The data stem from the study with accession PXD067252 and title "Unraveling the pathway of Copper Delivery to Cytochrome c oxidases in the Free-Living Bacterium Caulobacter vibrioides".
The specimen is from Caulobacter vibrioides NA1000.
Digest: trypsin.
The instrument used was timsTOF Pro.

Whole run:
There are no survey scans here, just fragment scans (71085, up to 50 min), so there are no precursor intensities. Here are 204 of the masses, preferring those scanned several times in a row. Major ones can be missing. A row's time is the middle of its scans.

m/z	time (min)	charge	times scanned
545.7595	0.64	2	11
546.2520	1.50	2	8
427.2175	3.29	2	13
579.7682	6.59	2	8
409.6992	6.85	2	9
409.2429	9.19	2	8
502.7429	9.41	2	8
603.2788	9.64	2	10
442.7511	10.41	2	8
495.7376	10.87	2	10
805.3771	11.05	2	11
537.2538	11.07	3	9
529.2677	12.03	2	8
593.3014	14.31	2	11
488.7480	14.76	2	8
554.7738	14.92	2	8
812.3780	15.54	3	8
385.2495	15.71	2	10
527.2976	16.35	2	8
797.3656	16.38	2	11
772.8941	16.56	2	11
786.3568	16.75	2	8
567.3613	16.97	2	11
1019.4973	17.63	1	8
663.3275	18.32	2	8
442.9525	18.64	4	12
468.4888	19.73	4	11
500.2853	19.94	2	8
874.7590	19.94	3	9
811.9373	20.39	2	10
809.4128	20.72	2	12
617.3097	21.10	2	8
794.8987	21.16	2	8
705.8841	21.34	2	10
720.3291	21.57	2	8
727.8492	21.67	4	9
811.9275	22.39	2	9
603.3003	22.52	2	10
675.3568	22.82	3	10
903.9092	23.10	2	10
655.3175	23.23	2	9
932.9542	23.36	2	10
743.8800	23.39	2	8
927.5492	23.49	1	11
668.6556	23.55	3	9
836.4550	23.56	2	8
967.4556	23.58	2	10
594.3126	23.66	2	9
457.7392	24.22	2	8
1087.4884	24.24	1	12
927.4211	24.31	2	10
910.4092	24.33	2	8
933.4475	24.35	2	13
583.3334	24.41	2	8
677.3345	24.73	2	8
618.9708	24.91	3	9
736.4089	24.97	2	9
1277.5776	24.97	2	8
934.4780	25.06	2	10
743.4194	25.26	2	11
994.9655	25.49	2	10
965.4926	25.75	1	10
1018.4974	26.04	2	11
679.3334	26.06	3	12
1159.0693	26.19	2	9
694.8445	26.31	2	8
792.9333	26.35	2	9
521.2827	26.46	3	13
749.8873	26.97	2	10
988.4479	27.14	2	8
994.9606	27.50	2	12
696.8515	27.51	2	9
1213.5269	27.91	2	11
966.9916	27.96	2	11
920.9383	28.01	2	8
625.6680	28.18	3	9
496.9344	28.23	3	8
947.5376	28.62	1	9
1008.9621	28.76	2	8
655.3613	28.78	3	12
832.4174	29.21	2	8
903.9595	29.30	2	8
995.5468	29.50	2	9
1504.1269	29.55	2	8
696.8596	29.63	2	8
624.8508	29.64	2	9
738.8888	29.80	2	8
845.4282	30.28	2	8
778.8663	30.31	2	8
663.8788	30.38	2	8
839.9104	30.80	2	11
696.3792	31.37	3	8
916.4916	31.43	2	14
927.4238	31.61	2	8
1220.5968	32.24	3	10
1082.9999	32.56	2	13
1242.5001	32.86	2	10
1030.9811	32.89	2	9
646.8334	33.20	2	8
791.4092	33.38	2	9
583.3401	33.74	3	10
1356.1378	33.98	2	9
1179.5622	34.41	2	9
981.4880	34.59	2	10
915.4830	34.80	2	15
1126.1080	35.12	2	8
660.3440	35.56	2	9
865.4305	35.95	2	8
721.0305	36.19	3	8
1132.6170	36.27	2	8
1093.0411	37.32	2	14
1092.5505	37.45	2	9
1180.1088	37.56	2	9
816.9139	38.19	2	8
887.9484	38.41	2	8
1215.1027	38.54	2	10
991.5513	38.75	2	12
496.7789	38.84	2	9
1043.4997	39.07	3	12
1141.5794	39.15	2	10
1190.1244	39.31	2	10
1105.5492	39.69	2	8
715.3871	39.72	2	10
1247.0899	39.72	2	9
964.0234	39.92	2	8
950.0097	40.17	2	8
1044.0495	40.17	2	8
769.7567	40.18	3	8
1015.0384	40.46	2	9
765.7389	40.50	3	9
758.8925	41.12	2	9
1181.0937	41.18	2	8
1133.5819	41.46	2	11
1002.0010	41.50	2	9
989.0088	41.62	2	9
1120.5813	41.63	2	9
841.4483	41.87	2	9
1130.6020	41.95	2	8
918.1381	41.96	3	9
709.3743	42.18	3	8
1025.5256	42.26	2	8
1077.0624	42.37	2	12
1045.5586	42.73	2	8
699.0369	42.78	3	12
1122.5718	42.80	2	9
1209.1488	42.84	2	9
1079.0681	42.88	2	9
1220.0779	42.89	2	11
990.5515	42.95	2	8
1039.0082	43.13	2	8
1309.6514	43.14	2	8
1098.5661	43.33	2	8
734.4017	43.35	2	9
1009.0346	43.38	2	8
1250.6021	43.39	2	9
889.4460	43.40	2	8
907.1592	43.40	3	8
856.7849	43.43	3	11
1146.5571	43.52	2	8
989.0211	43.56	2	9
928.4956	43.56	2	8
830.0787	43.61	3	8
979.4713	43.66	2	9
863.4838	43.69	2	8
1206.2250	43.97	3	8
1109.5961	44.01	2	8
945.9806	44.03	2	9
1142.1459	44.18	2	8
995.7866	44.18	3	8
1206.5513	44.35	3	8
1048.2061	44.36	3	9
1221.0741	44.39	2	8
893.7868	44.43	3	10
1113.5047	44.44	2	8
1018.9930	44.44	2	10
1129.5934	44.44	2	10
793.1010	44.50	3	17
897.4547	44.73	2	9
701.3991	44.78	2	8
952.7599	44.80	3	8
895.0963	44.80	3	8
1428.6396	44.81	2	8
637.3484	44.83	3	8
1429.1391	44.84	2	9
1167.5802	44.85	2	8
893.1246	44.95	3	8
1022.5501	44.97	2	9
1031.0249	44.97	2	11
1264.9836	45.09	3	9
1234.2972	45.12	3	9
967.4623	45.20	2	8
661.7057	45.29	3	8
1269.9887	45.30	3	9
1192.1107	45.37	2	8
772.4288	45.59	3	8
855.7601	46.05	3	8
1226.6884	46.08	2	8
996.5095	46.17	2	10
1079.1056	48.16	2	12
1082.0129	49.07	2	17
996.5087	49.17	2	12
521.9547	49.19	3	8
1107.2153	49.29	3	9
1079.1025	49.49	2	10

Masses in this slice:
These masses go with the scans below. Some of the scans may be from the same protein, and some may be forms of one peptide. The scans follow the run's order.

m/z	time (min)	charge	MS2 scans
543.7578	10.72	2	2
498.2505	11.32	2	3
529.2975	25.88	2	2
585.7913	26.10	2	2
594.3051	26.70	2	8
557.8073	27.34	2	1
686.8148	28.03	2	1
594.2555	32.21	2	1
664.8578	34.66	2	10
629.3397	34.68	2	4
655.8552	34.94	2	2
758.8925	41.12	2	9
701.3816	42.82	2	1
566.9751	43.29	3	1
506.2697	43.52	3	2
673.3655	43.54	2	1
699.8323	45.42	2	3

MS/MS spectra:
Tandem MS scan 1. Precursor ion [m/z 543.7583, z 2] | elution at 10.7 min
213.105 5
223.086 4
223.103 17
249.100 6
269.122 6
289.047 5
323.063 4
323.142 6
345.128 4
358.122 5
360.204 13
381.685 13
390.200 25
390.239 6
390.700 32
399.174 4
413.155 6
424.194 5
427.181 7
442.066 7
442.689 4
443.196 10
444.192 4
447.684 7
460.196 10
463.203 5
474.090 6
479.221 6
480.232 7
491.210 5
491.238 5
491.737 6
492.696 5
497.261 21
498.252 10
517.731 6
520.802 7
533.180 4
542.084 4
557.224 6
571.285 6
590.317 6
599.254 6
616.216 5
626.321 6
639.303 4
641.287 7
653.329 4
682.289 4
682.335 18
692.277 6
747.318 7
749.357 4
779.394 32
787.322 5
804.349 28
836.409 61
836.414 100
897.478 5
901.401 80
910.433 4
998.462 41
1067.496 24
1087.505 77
Candidate peptides:
  SYGPGQHGQR: 0.99
Protein: Small ribosomal subunit protein uS4 (rpsD, B8H053)
Peaks accounted for:
mz,ion
836.414,y8+
779.394,y7+
390.200,y7++
497.261,y4+
682.335,y6+
381.685,y7-NH3++
360.204,y3+
480.232,y4-NH3+
491.737,y9-NH3++
444.192,b5-H2O+

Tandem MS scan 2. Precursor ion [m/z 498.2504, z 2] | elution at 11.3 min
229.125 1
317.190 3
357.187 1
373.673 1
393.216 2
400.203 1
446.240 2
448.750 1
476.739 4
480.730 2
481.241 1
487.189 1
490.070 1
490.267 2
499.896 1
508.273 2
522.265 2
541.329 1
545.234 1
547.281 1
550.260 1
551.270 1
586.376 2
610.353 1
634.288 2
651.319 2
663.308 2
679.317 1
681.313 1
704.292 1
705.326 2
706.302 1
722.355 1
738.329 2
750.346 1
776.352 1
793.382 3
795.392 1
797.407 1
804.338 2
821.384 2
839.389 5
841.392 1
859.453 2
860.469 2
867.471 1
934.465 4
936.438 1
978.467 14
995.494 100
Candidate peptides:
  RTYEEAAR: 0.85
Protein: Small ribosomal subunit protein uS4 (rpsD, B8H053)
Peaks accounted for:
mz,ion
995.494,parent+
839.389,y7+
793.382,a7+
317.190,y3+
804.338,b7-NH3+
738.329,y6+
522.265,a4+
821.384,b7+
446.240,y4+
550.260,b4+
679.317,b5+
750.346,b6+

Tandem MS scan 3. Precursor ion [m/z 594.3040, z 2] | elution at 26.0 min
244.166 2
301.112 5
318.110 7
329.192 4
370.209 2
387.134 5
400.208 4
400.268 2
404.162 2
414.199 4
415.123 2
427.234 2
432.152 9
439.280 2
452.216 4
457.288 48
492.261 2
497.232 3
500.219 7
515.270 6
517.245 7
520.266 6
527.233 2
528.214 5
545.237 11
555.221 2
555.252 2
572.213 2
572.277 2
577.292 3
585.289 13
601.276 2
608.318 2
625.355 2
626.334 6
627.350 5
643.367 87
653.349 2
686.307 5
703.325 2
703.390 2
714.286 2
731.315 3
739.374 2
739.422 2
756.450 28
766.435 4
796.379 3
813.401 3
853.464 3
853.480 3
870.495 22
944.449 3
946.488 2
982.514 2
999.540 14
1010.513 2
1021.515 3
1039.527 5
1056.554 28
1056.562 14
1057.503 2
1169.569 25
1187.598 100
Candidate peptides:
  MGENLWGRPK: 0.99
Protein: Small ribosomal subunit protein uS4 (rpsD, B8H053)
Peaks accounted for:
mz,ion
1187.598,parent+
643.367,y5+
457.288,y4+
756.450,y6+
870.495,y7+
999.540,y8+
1056.562,y9+
585.289,parent-H2O++
545.237,b5+
432.152,b4+
517.245,a5+
318.110,b3+
520.266,y9-NH3++
626.334,y5-NH3+
1039.527,y9-NH3+
301.112,int GEN
528.214,b5-NH3+
414.199,int GENL
400.208,int WGR
944.449,b8+
731.315,b6+
853.464,y7-NH3+
415.123,b4-NH3+
703.325,a6+
982.514,y8-NH3+
427.234,y7-NH3++
244.166,y2+
400.268,y3+
404.162,a4+
527.233,b5-H2O+
739.422,y6-NH3+
370.209,y6-NH3++
714.286,b6-NH3+
439.280,y4-H2O+

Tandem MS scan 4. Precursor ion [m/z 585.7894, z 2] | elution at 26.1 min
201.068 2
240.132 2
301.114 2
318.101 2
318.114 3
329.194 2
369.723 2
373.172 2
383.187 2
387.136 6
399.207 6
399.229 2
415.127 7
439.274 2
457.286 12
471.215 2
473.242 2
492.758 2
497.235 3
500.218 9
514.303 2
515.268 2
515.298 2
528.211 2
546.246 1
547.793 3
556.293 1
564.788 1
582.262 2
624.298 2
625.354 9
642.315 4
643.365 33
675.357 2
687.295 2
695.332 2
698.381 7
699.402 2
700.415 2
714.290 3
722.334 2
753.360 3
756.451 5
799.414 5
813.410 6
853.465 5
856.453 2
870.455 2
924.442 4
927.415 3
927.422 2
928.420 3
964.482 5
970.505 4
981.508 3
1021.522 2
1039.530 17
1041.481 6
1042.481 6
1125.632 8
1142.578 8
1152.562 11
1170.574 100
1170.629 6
Relative to scan 3, this peptide measures about 17.03 Da lighter. Recurring here: scan 3's b3+, y4+, y5+ and y6+. Shifted by that mass: that scan's b4+ to 415.127, b5+ to 528.211, b6+ to 714.290, b8+ to 927.415, y7+ to 853.465.
Candidate peptides:
  MGEN[Ammonia-loss]LWGRPK: 0.90
Protein: Small ribosomal subunit protein uS4 (rpsD, B8H053)
Peaks accounted for:
mz,ion
1170.574,parent+
643.365,y5+
1039.530,y9+
457.286,y4+
500.218,a5+
415.127,b4+
853.465,y7+
756.451,y6+
714.290,b6+
318.114,b3+
927.415,b8+
439.274,y4-H2O+
1021.522,y9-H2O+
528.211,b5+

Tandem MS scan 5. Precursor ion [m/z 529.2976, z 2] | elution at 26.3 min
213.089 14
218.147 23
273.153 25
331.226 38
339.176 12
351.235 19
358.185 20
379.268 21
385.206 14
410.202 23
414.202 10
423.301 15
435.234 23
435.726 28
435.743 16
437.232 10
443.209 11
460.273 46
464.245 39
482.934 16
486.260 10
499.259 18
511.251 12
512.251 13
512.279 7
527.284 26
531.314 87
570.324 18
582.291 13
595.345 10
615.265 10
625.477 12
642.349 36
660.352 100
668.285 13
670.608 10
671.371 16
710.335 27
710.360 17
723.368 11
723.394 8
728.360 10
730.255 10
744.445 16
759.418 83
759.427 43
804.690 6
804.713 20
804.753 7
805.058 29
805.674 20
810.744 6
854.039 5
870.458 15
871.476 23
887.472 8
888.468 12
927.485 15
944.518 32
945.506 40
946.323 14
Candidate peptides:
  LGQVEAELAK: 0.99
Protein: 2-hydroxychromene-2-carboxylate isomerase (CCNA_00680, A0A0H3C7J7)
Peaks accounted for:
mz,ion
660.352,y6+
531.314,y5+
460.273,y4+
759.427,y7+
464.245,y9-NH3++
642.349,y6-H2O+
944.518,y9+
435.726,y8-NH3++
710.335,b7-NH3+
527.284,b5+
435.234,y8-H2O++
218.147,y2+
927.485,y9-NH3+
870.458,y8-NH3+
385.206,int AELA
443.209,int EAEL
887.472,y8+

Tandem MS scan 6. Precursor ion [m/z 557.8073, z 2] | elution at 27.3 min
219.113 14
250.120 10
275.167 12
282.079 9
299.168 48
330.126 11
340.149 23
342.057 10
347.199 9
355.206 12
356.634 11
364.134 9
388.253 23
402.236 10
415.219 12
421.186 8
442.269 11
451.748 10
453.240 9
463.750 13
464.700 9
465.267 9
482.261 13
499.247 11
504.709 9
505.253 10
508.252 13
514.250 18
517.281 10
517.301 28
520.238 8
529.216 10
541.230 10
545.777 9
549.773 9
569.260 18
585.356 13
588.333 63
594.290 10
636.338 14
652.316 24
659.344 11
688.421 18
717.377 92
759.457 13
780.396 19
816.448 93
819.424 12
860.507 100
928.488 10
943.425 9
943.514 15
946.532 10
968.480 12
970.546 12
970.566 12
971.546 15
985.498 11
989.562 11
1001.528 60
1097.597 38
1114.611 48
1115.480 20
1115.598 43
Against scan 5, this peptide measures about 57.02 Da heavier. Shifted by that mass: that scan's y2+ to 275.167 (y3+ here), y4+ to 517.301 (y5+ here), y5+ to 588.333 (y6+ here), y6+ to 717.377 (y7+ here), y7+ to 816.448 (y8+ here).
Candidate peptides:
  LGQVEAELAKG: 0.99
Protein: 2-hydroxychromene-2-carboxylate isomerase (CCNA_00680, A0A0H3C7J7)
Peaks accounted for:
mz,ion
816.448,y8+
717.377,y7+
588.333,y6+
1001.528,y10+
299.168,b3+
1114.611,parent+
517.301,y5+
388.253,y4+
463.750,y9-H2O++
275.167,y3+

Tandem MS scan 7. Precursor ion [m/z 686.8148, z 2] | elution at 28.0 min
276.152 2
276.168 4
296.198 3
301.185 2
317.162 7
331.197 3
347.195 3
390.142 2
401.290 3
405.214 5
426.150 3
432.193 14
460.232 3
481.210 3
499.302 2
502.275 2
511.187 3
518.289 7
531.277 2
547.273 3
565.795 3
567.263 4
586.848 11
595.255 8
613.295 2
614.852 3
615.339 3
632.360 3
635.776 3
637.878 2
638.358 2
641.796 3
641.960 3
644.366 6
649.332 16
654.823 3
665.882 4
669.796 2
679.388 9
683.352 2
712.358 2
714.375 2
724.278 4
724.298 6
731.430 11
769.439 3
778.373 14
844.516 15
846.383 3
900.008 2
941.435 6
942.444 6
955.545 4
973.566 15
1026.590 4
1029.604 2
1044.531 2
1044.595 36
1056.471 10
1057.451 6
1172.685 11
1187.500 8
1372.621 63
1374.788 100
Candidate peptides:
  GKMDYEMLETR: 0.99
Protein: 2-hydroxychromene-2-carboxylate isomerase (CCNA_00680, A0A0H3C7J7)
Peaks accounted for:
mz,ion
1372.621,parent+
649.332,y5+
778.373,y6+
432.193,b4+
1056.471,y8+
595.255,b5+
1187.500,y9+
518.289,y4+
317.162,b3+
942.444,y7+ 13C
941.435,y7+
724.298,b6+
405.214,y3+
567.263,a5+
276.168,y2+

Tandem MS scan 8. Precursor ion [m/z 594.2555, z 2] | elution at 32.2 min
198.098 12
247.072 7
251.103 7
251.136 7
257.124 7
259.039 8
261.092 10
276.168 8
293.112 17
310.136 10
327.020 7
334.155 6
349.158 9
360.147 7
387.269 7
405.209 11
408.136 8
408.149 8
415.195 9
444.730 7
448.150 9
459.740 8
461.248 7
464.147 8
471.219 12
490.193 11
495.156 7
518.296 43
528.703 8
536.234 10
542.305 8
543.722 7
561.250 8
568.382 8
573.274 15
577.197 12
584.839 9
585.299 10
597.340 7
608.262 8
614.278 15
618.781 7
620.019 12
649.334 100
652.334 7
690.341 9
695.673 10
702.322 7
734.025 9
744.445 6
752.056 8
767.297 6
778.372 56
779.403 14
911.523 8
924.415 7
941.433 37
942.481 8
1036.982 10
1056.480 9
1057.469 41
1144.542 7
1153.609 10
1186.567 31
Compared with scan 7, this peptide measures about 185.12 Da lighter. Recurring here: that scan's y2+, y3+, y4+, y5+, y6+, y7+ and y8+. Moved by the same mass: that scan's b4+ to 247.072 (b2+ here).
Candidate peptides:
  MDYEMLETR: 0.99
Protein: 2-hydroxychromene-2-carboxylate isomerase (CCNA_00680, A0A0H3C7J7)
Peaks accounted for:
mz,ion
649.334,y5+
778.372,y6+
518.296,y4+
941.433,y7+
471.219,y7++
405.209,y3+
1056.480,y8+
276.168,y2+
924.415,y7-NH3+
251.136,y4-NH3++
247.072,b2+

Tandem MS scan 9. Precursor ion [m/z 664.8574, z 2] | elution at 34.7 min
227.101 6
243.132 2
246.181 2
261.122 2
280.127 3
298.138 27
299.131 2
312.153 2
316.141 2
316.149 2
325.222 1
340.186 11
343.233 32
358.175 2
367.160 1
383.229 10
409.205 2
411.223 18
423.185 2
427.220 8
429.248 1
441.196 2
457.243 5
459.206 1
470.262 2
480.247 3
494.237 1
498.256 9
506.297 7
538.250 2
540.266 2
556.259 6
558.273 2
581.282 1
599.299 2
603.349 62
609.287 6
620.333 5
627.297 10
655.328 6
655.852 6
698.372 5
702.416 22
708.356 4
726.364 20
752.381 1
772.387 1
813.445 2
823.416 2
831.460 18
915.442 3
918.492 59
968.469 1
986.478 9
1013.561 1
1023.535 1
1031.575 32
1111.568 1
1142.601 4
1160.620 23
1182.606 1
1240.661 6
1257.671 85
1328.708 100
Candidate peptides:
  APELSEVPYPVK: 0.99
Protein: Small ribosomal subunit protein uS4 (rpsD, B8H053)
Peaks accounted for:
mz,ion
1328.708,parent+
1257.671,y11+
603.349,y5+
918.492,y8+
343.233,y3+
1031.575,y9+
298.138,b3+
1160.620,y10+
702.416,y6+
726.364,b7+
411.223,b4+
831.460,y7+
340.186,int PEL
383.229,a4+
627.297,b6+
498.256,b5+
986.478,b9+
427.220,int PELS
506.297,y4+
227.101,int PE
655.328,int PELSEV
609.287,b6-H2O+
655.852,parent-H2O++
556.259,int PELSE
698.372,a7+
620.333,y11-H2O++
457.243,int VPYP
708.356,b7-H2O+
1142.601,y10-H2O+
280.127,b3-H2O+
480.247,b5-H2O+
261.122,int PY
246.181,y2+
358.175,int PYP
316.149,int SEV
599.299,a6+
243.132,int EL
823.416,b8+
813.445,y7-H2O+
470.262,a5+
1182.606,b11+
325.222,y3-H2O+
459.206,int ELSE
1013.561,y9-H2O+
968.469,b9-H2O+

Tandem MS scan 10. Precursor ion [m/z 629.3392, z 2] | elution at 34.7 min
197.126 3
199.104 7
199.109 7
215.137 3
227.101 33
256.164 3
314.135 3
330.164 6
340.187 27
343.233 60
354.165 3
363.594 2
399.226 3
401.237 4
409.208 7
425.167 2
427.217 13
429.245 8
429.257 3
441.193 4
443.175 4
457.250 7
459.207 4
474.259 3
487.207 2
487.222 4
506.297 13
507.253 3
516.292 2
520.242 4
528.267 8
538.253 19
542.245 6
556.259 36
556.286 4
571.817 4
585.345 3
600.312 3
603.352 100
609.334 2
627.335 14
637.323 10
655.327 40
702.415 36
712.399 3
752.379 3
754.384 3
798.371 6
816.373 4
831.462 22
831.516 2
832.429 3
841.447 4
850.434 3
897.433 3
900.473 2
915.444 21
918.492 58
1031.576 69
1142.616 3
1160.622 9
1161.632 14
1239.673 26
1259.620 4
Against scan 9, the neutral mass is about 71.04 Da lighter. Shared peaks include scan 9's y3+, y4+, y5+, y6+, y7+, y8+, y9+ and y10+. Moved by the same mass: that scan's b3+ to 227.101 (b2+ here), b4+ to 340.187 (b3+ here), b5+ to 427.217 (b4+ here), b6+ to 556.259 (b5+ here), b7+ to 655.327 (b6+ here).
Candidate peptides:
  PELSEVPYPVK: 0.99
Protein: Small ribosomal subunit protein uS4 (rpsD, B8H053)
Peaks accounted for:
mz,ion
603.352,y5+
1031.576,y9+
343.233,y3+
918.492,y8+
655.327,b6+
556.259,b5+
702.415,y6+
227.101,b2+
340.187,b3+
831.462,y7+
915.444,b8+
538.253,b5-H2O+
627.335,a6+
427.217,b4+
506.297,y4+
637.323,b6-H2O+
1160.622,y10+
528.267,a5+
199.109,a2+
409.208,b4-H2O+
330.164,int ELS
459.207,int ELSE
571.817,y10-H2O++
752.379,b7+
399.226,a4+
897.433,b8-H2O+
1142.616,y10-H2O+
516.292,y9++
900.473,y8-H2O+

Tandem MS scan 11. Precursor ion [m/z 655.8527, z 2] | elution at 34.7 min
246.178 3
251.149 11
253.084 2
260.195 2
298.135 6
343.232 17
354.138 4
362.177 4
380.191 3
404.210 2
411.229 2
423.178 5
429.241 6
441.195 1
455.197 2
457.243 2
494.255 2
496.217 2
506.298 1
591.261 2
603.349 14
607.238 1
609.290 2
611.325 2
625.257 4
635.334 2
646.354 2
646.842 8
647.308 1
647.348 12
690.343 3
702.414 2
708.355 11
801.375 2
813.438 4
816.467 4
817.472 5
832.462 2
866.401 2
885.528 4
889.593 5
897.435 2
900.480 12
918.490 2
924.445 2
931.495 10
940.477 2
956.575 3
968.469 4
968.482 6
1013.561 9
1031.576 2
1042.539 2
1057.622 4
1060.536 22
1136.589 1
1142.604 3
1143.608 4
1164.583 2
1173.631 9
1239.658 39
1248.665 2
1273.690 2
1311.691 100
Candidate peptides:
  APELSE[Dehydrated]VPYPVK: 0.50
  APELS[Dehydrated]EVPYPVK: 0.35
Localization is not certain.
Protein: Small ribosomal subunit protein uS4 (rpsD, B8H053)
Fragments explained for the first candidate:
mz,ion
1239.658,y11+
343.232,y3+
603.349,y5+
647.348,parent-NH3++
900.480,y8+
708.355,b7+
1013.561,y9+
646.842,parent-H2O++
298.135,b3+
1143.608,y10+ 13C
968.469,b9+
813.438,y7+
1142.604,y10+
246.178,y2+
690.343,b7-H2O+
609.290,b6+
457.243,int VPYP
702.414,y6+
940.477,a9+
611.325,y11-H2O++
1164.583,b11+
411.229,b4+
1136.589,a11+
441.195,int ELSE[Dehydrated]
506.298,y4+

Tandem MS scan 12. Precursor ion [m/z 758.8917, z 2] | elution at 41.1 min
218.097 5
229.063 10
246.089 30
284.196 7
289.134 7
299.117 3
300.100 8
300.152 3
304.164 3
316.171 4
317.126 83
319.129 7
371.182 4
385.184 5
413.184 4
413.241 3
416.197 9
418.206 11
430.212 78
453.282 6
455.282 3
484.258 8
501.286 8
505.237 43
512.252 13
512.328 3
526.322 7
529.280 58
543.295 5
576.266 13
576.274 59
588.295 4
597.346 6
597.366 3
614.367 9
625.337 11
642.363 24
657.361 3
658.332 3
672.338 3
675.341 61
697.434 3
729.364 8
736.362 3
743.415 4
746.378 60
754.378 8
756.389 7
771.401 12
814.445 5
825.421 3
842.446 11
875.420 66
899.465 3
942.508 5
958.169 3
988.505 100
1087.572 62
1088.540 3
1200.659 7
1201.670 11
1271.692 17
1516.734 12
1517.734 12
Candidate peptides:
  NMALVLEAVASNER: 0.99
Protein: Small ribosomal subunit protein uS4 (rpsD, B8H053)
Peaks accounted for:
mz,ion
988.505,y9+
317.126,b3+
430.212,b4+
875.420,y8+
1087.572,y10+
675.341,y6+
746.378,y7+
576.274,y5+
529.280,b5+
505.237,y4+
246.089,b2+
642.363,b6+
1271.692,y12+
512.252,b5-NH3+
771.401,b7+
418.206,y3+
625.337,b6-NH3+
842.446,b8+
229.063,b2-NH3+
614.367,a6+
501.286,a5+
754.378,b7-NH3+
300.100,b3-NH3+
1200.659,y11+
289.134,a3+
284.196,int ALV
218.097,a2+
814.445,a8+
316.171,int MAL
743.415,a7+
413.184,b4-NH3+
825.421,b8-NH3+
300.152,int EAV
299.117,b3-H2O+
413.241,int VLEA
304.164,y2+

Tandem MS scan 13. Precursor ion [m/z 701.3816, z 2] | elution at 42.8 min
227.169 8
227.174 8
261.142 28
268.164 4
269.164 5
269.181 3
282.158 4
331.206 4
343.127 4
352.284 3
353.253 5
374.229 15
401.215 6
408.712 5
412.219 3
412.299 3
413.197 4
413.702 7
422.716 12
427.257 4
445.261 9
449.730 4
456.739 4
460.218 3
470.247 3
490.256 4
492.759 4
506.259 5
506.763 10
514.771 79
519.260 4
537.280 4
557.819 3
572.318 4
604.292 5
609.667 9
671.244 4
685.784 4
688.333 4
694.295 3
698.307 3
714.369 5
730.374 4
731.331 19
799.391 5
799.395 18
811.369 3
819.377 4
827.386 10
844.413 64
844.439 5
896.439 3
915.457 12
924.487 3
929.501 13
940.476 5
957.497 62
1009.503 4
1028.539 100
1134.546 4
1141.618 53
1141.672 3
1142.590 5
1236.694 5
Candidate peptides:
  KGNTSENLIALLE: 0.99
Protein: Small ribosomal subunit protein uS4 (rpsD, B8H053)
Peaks accounted for:
mz,ion
1028.539,b10+
514.771,b10++
844.413,b8+
957.497,b9+
1141.618,b11+
261.142,y2+
731.331,b7+
374.229,y3+
929.501,a9+
422.716,b8++
827.386,b8-NH3+
445.261,y4+
227.174,int LI
413.702,b8-H2O++
401.215,b4+
1236.694,b12-H2O+
506.259,b10-NH3++
940.476,b9-NH3+
427.257,y4-H2O+
282.158,b3-H2O+
470.247,b9-H2O++

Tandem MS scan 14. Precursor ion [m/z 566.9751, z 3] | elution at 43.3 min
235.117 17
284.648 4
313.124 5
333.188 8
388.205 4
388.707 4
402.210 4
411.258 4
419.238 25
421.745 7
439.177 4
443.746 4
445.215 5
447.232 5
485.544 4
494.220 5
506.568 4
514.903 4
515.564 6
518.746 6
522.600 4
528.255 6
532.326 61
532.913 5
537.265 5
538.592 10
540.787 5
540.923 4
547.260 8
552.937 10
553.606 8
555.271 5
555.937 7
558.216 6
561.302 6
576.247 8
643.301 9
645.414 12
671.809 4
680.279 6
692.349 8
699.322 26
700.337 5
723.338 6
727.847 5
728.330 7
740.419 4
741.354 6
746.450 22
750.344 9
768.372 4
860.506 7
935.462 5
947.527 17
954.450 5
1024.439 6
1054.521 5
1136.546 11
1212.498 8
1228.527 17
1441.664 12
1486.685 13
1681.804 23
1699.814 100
Candidate peptides:
  FNPHFPVNTLLLMR: 0.90
Protein: 2-hydroxychromene-2-carboxylate isomerase (CCNA_00680, A0A0H3C7J7)
Peaks accounted for:
mz,ion
532.326,y4+
419.238,y3+
746.450,y6+
645.414,y5+
643.301,b5+
692.349,int PHFPVN
421.745,y7-H2O++
860.506,y7+
723.338,b6-NH3+
518.746,b9-H2O++
561.302,parent-NH3+++
935.462,b8-H2O+
1054.521,b9+
402.210,y3-NH3+

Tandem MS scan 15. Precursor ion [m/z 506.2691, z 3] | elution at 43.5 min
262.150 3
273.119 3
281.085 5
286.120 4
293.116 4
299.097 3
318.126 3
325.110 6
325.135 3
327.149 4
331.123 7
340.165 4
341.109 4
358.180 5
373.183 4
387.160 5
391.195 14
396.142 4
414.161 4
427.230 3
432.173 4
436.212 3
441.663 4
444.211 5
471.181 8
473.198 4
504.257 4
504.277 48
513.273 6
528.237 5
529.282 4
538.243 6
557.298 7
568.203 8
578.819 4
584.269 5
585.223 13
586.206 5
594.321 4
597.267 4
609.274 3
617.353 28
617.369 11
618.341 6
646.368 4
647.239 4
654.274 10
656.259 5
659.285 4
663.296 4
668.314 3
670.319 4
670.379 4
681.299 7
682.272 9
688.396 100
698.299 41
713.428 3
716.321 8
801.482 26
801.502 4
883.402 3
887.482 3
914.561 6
Candidate peptides:
  GNTSENLIALLESR: 0.99
Protein: Small ribosomal subunit protein uS4 (rpsD, B8H053)
Peaks accounted for:
mz,ion
688.396,y6+
504.277,y4+
801.482,y7+
391.195,y3+
585.223,b6-H2O+
471.181,b5-H2O+
716.321,b7+
331.123,int SEN
914.561,y8+
444.211,int SENL
586.206,b6-NH3+
432.173,int NTSE
373.183,y3-H2O+
273.119,b3+
318.126,int TSE
262.150,y2+

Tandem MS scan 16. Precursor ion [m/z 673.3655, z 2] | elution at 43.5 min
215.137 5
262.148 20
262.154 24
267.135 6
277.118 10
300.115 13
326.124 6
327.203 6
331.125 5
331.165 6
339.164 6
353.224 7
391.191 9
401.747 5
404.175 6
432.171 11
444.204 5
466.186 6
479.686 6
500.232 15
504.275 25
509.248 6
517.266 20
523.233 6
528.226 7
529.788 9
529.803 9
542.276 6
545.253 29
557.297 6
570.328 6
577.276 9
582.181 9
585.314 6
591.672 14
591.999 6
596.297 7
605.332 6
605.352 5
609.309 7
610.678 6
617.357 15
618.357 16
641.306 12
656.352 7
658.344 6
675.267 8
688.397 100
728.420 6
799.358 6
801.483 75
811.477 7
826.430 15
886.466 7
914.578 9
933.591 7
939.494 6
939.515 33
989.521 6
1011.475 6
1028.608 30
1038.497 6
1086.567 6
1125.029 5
Compared with scan 15, this peptide measures about 171.07 Da lighter. Recurring here: scan 15's y2+, y3+, y4+, y6+, y7+ and y8+. Moved by the same mass: scan 15's b7+ to 545.253 (b5+ here).
Candidate peptides:
  TSENLIALLESR: 0.99
Protein: Small ribosomal subunit protein uS4 (rpsD, B8H053)
Peaks accounted for:
mz,ion
688.397,y6+
801.483,y7+
1028.608,y9+
545.253,b5+
504.275,y4+
262.148,y2+
617.357,y5+
300.115,b3-H2O+
641.306,b6-NH3+
432.171,b4+
391.191,y3+
914.578,y8+
528.226,b5-NH3+
658.344,b6+
570.328,y10-H2O++
404.175,a4+
331.125,int SEN

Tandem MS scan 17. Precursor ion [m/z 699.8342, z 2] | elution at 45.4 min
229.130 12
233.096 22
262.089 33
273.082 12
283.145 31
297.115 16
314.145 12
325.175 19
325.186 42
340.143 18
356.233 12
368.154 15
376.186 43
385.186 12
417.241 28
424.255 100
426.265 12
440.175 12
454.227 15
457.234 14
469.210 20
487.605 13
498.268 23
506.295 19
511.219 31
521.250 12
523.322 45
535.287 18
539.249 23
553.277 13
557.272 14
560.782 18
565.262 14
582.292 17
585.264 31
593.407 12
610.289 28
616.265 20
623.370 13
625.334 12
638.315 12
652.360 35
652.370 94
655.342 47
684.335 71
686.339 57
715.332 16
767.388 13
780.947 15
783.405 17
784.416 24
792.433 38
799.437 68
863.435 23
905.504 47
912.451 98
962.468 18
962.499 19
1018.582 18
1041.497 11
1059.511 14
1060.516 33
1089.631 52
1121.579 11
Candidate peptides:
  MEPNLVVEFYAS: 0.90
Protein: Small ribosomal subunit protein uS4 (rpsD, B8H053)
Peaks accounted for:
mz,ion
912.451,b8+
684.335,b6+
585.264,b5+
233.096,a2+
616.265,y5+
469.210,y4-H2O+
783.405,b7+
715.332,y6+
557.272,a5+
1059.511,b9+
1041.497,b9-H2O+

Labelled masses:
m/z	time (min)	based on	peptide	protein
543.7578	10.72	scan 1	SYGPGQHGQR	rpsD
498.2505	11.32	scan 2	RTYEEAAR	rpsD
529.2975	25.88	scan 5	LGQVEAELAK	2-hydroxychromene-2-carboxylate isomerase (A0A0H3C7J7)
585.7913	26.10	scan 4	MGEN[Ammonia-loss]LWGRPK	rpsD
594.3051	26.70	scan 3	MGENLWGRPK	rpsD
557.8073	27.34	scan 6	LGQVEAELAKG	2-hydroxychromene-2-carboxylate isomerase (A0A0H3C7J7)
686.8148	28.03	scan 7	GKMDYEMLETR	2-hydroxychromene-2-carboxylate isomerase (A0A0H3C7J7)
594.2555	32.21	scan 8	MDYEMLETR	2-hydroxychromene-2-carboxylate isomerase (A0A0H3C7J7)
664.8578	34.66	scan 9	APELSEVPYPVK	rpsD
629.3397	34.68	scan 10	PELSEVPYPVK	rpsD
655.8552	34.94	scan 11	APELSE[Dehydrated]VPYPVK (site uncertain)	rpsD
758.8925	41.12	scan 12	NMALVLEAVASNER	rpsD
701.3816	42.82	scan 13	KGNTSENLIALLE	rpsD
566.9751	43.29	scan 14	FNPHFPVNTLLLMR	2-hydroxychromene-2-carboxylate isomerase (A0A0H3C7J7)
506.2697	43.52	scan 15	GNTSENLIALLESR	rpsD
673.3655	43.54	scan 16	TSENLIALLESR	rpsD
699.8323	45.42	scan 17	MEPNLVVEFYAS	rpsD

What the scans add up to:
- Scans 1, 2, 3, 4, 9, 10, 11, 12, 13, 15, 16 and 17: 10 peptides of Small ribosomal subunit protein uS4 (rpsD, B8H053). These scans cover residues 15-24, 31-40, 72-79, 81-95, 149-162 and 182-205 of its 205 residues.
- Scans 5, 6, 7, 8 and 14: 5 peptides of 2-hydroxychromene-2-carboxylate isomerase (CCNA_00680, A0A0H3C7J7). These scans cover residues 72-82, 95-108 and 201-211 of its 211 residues.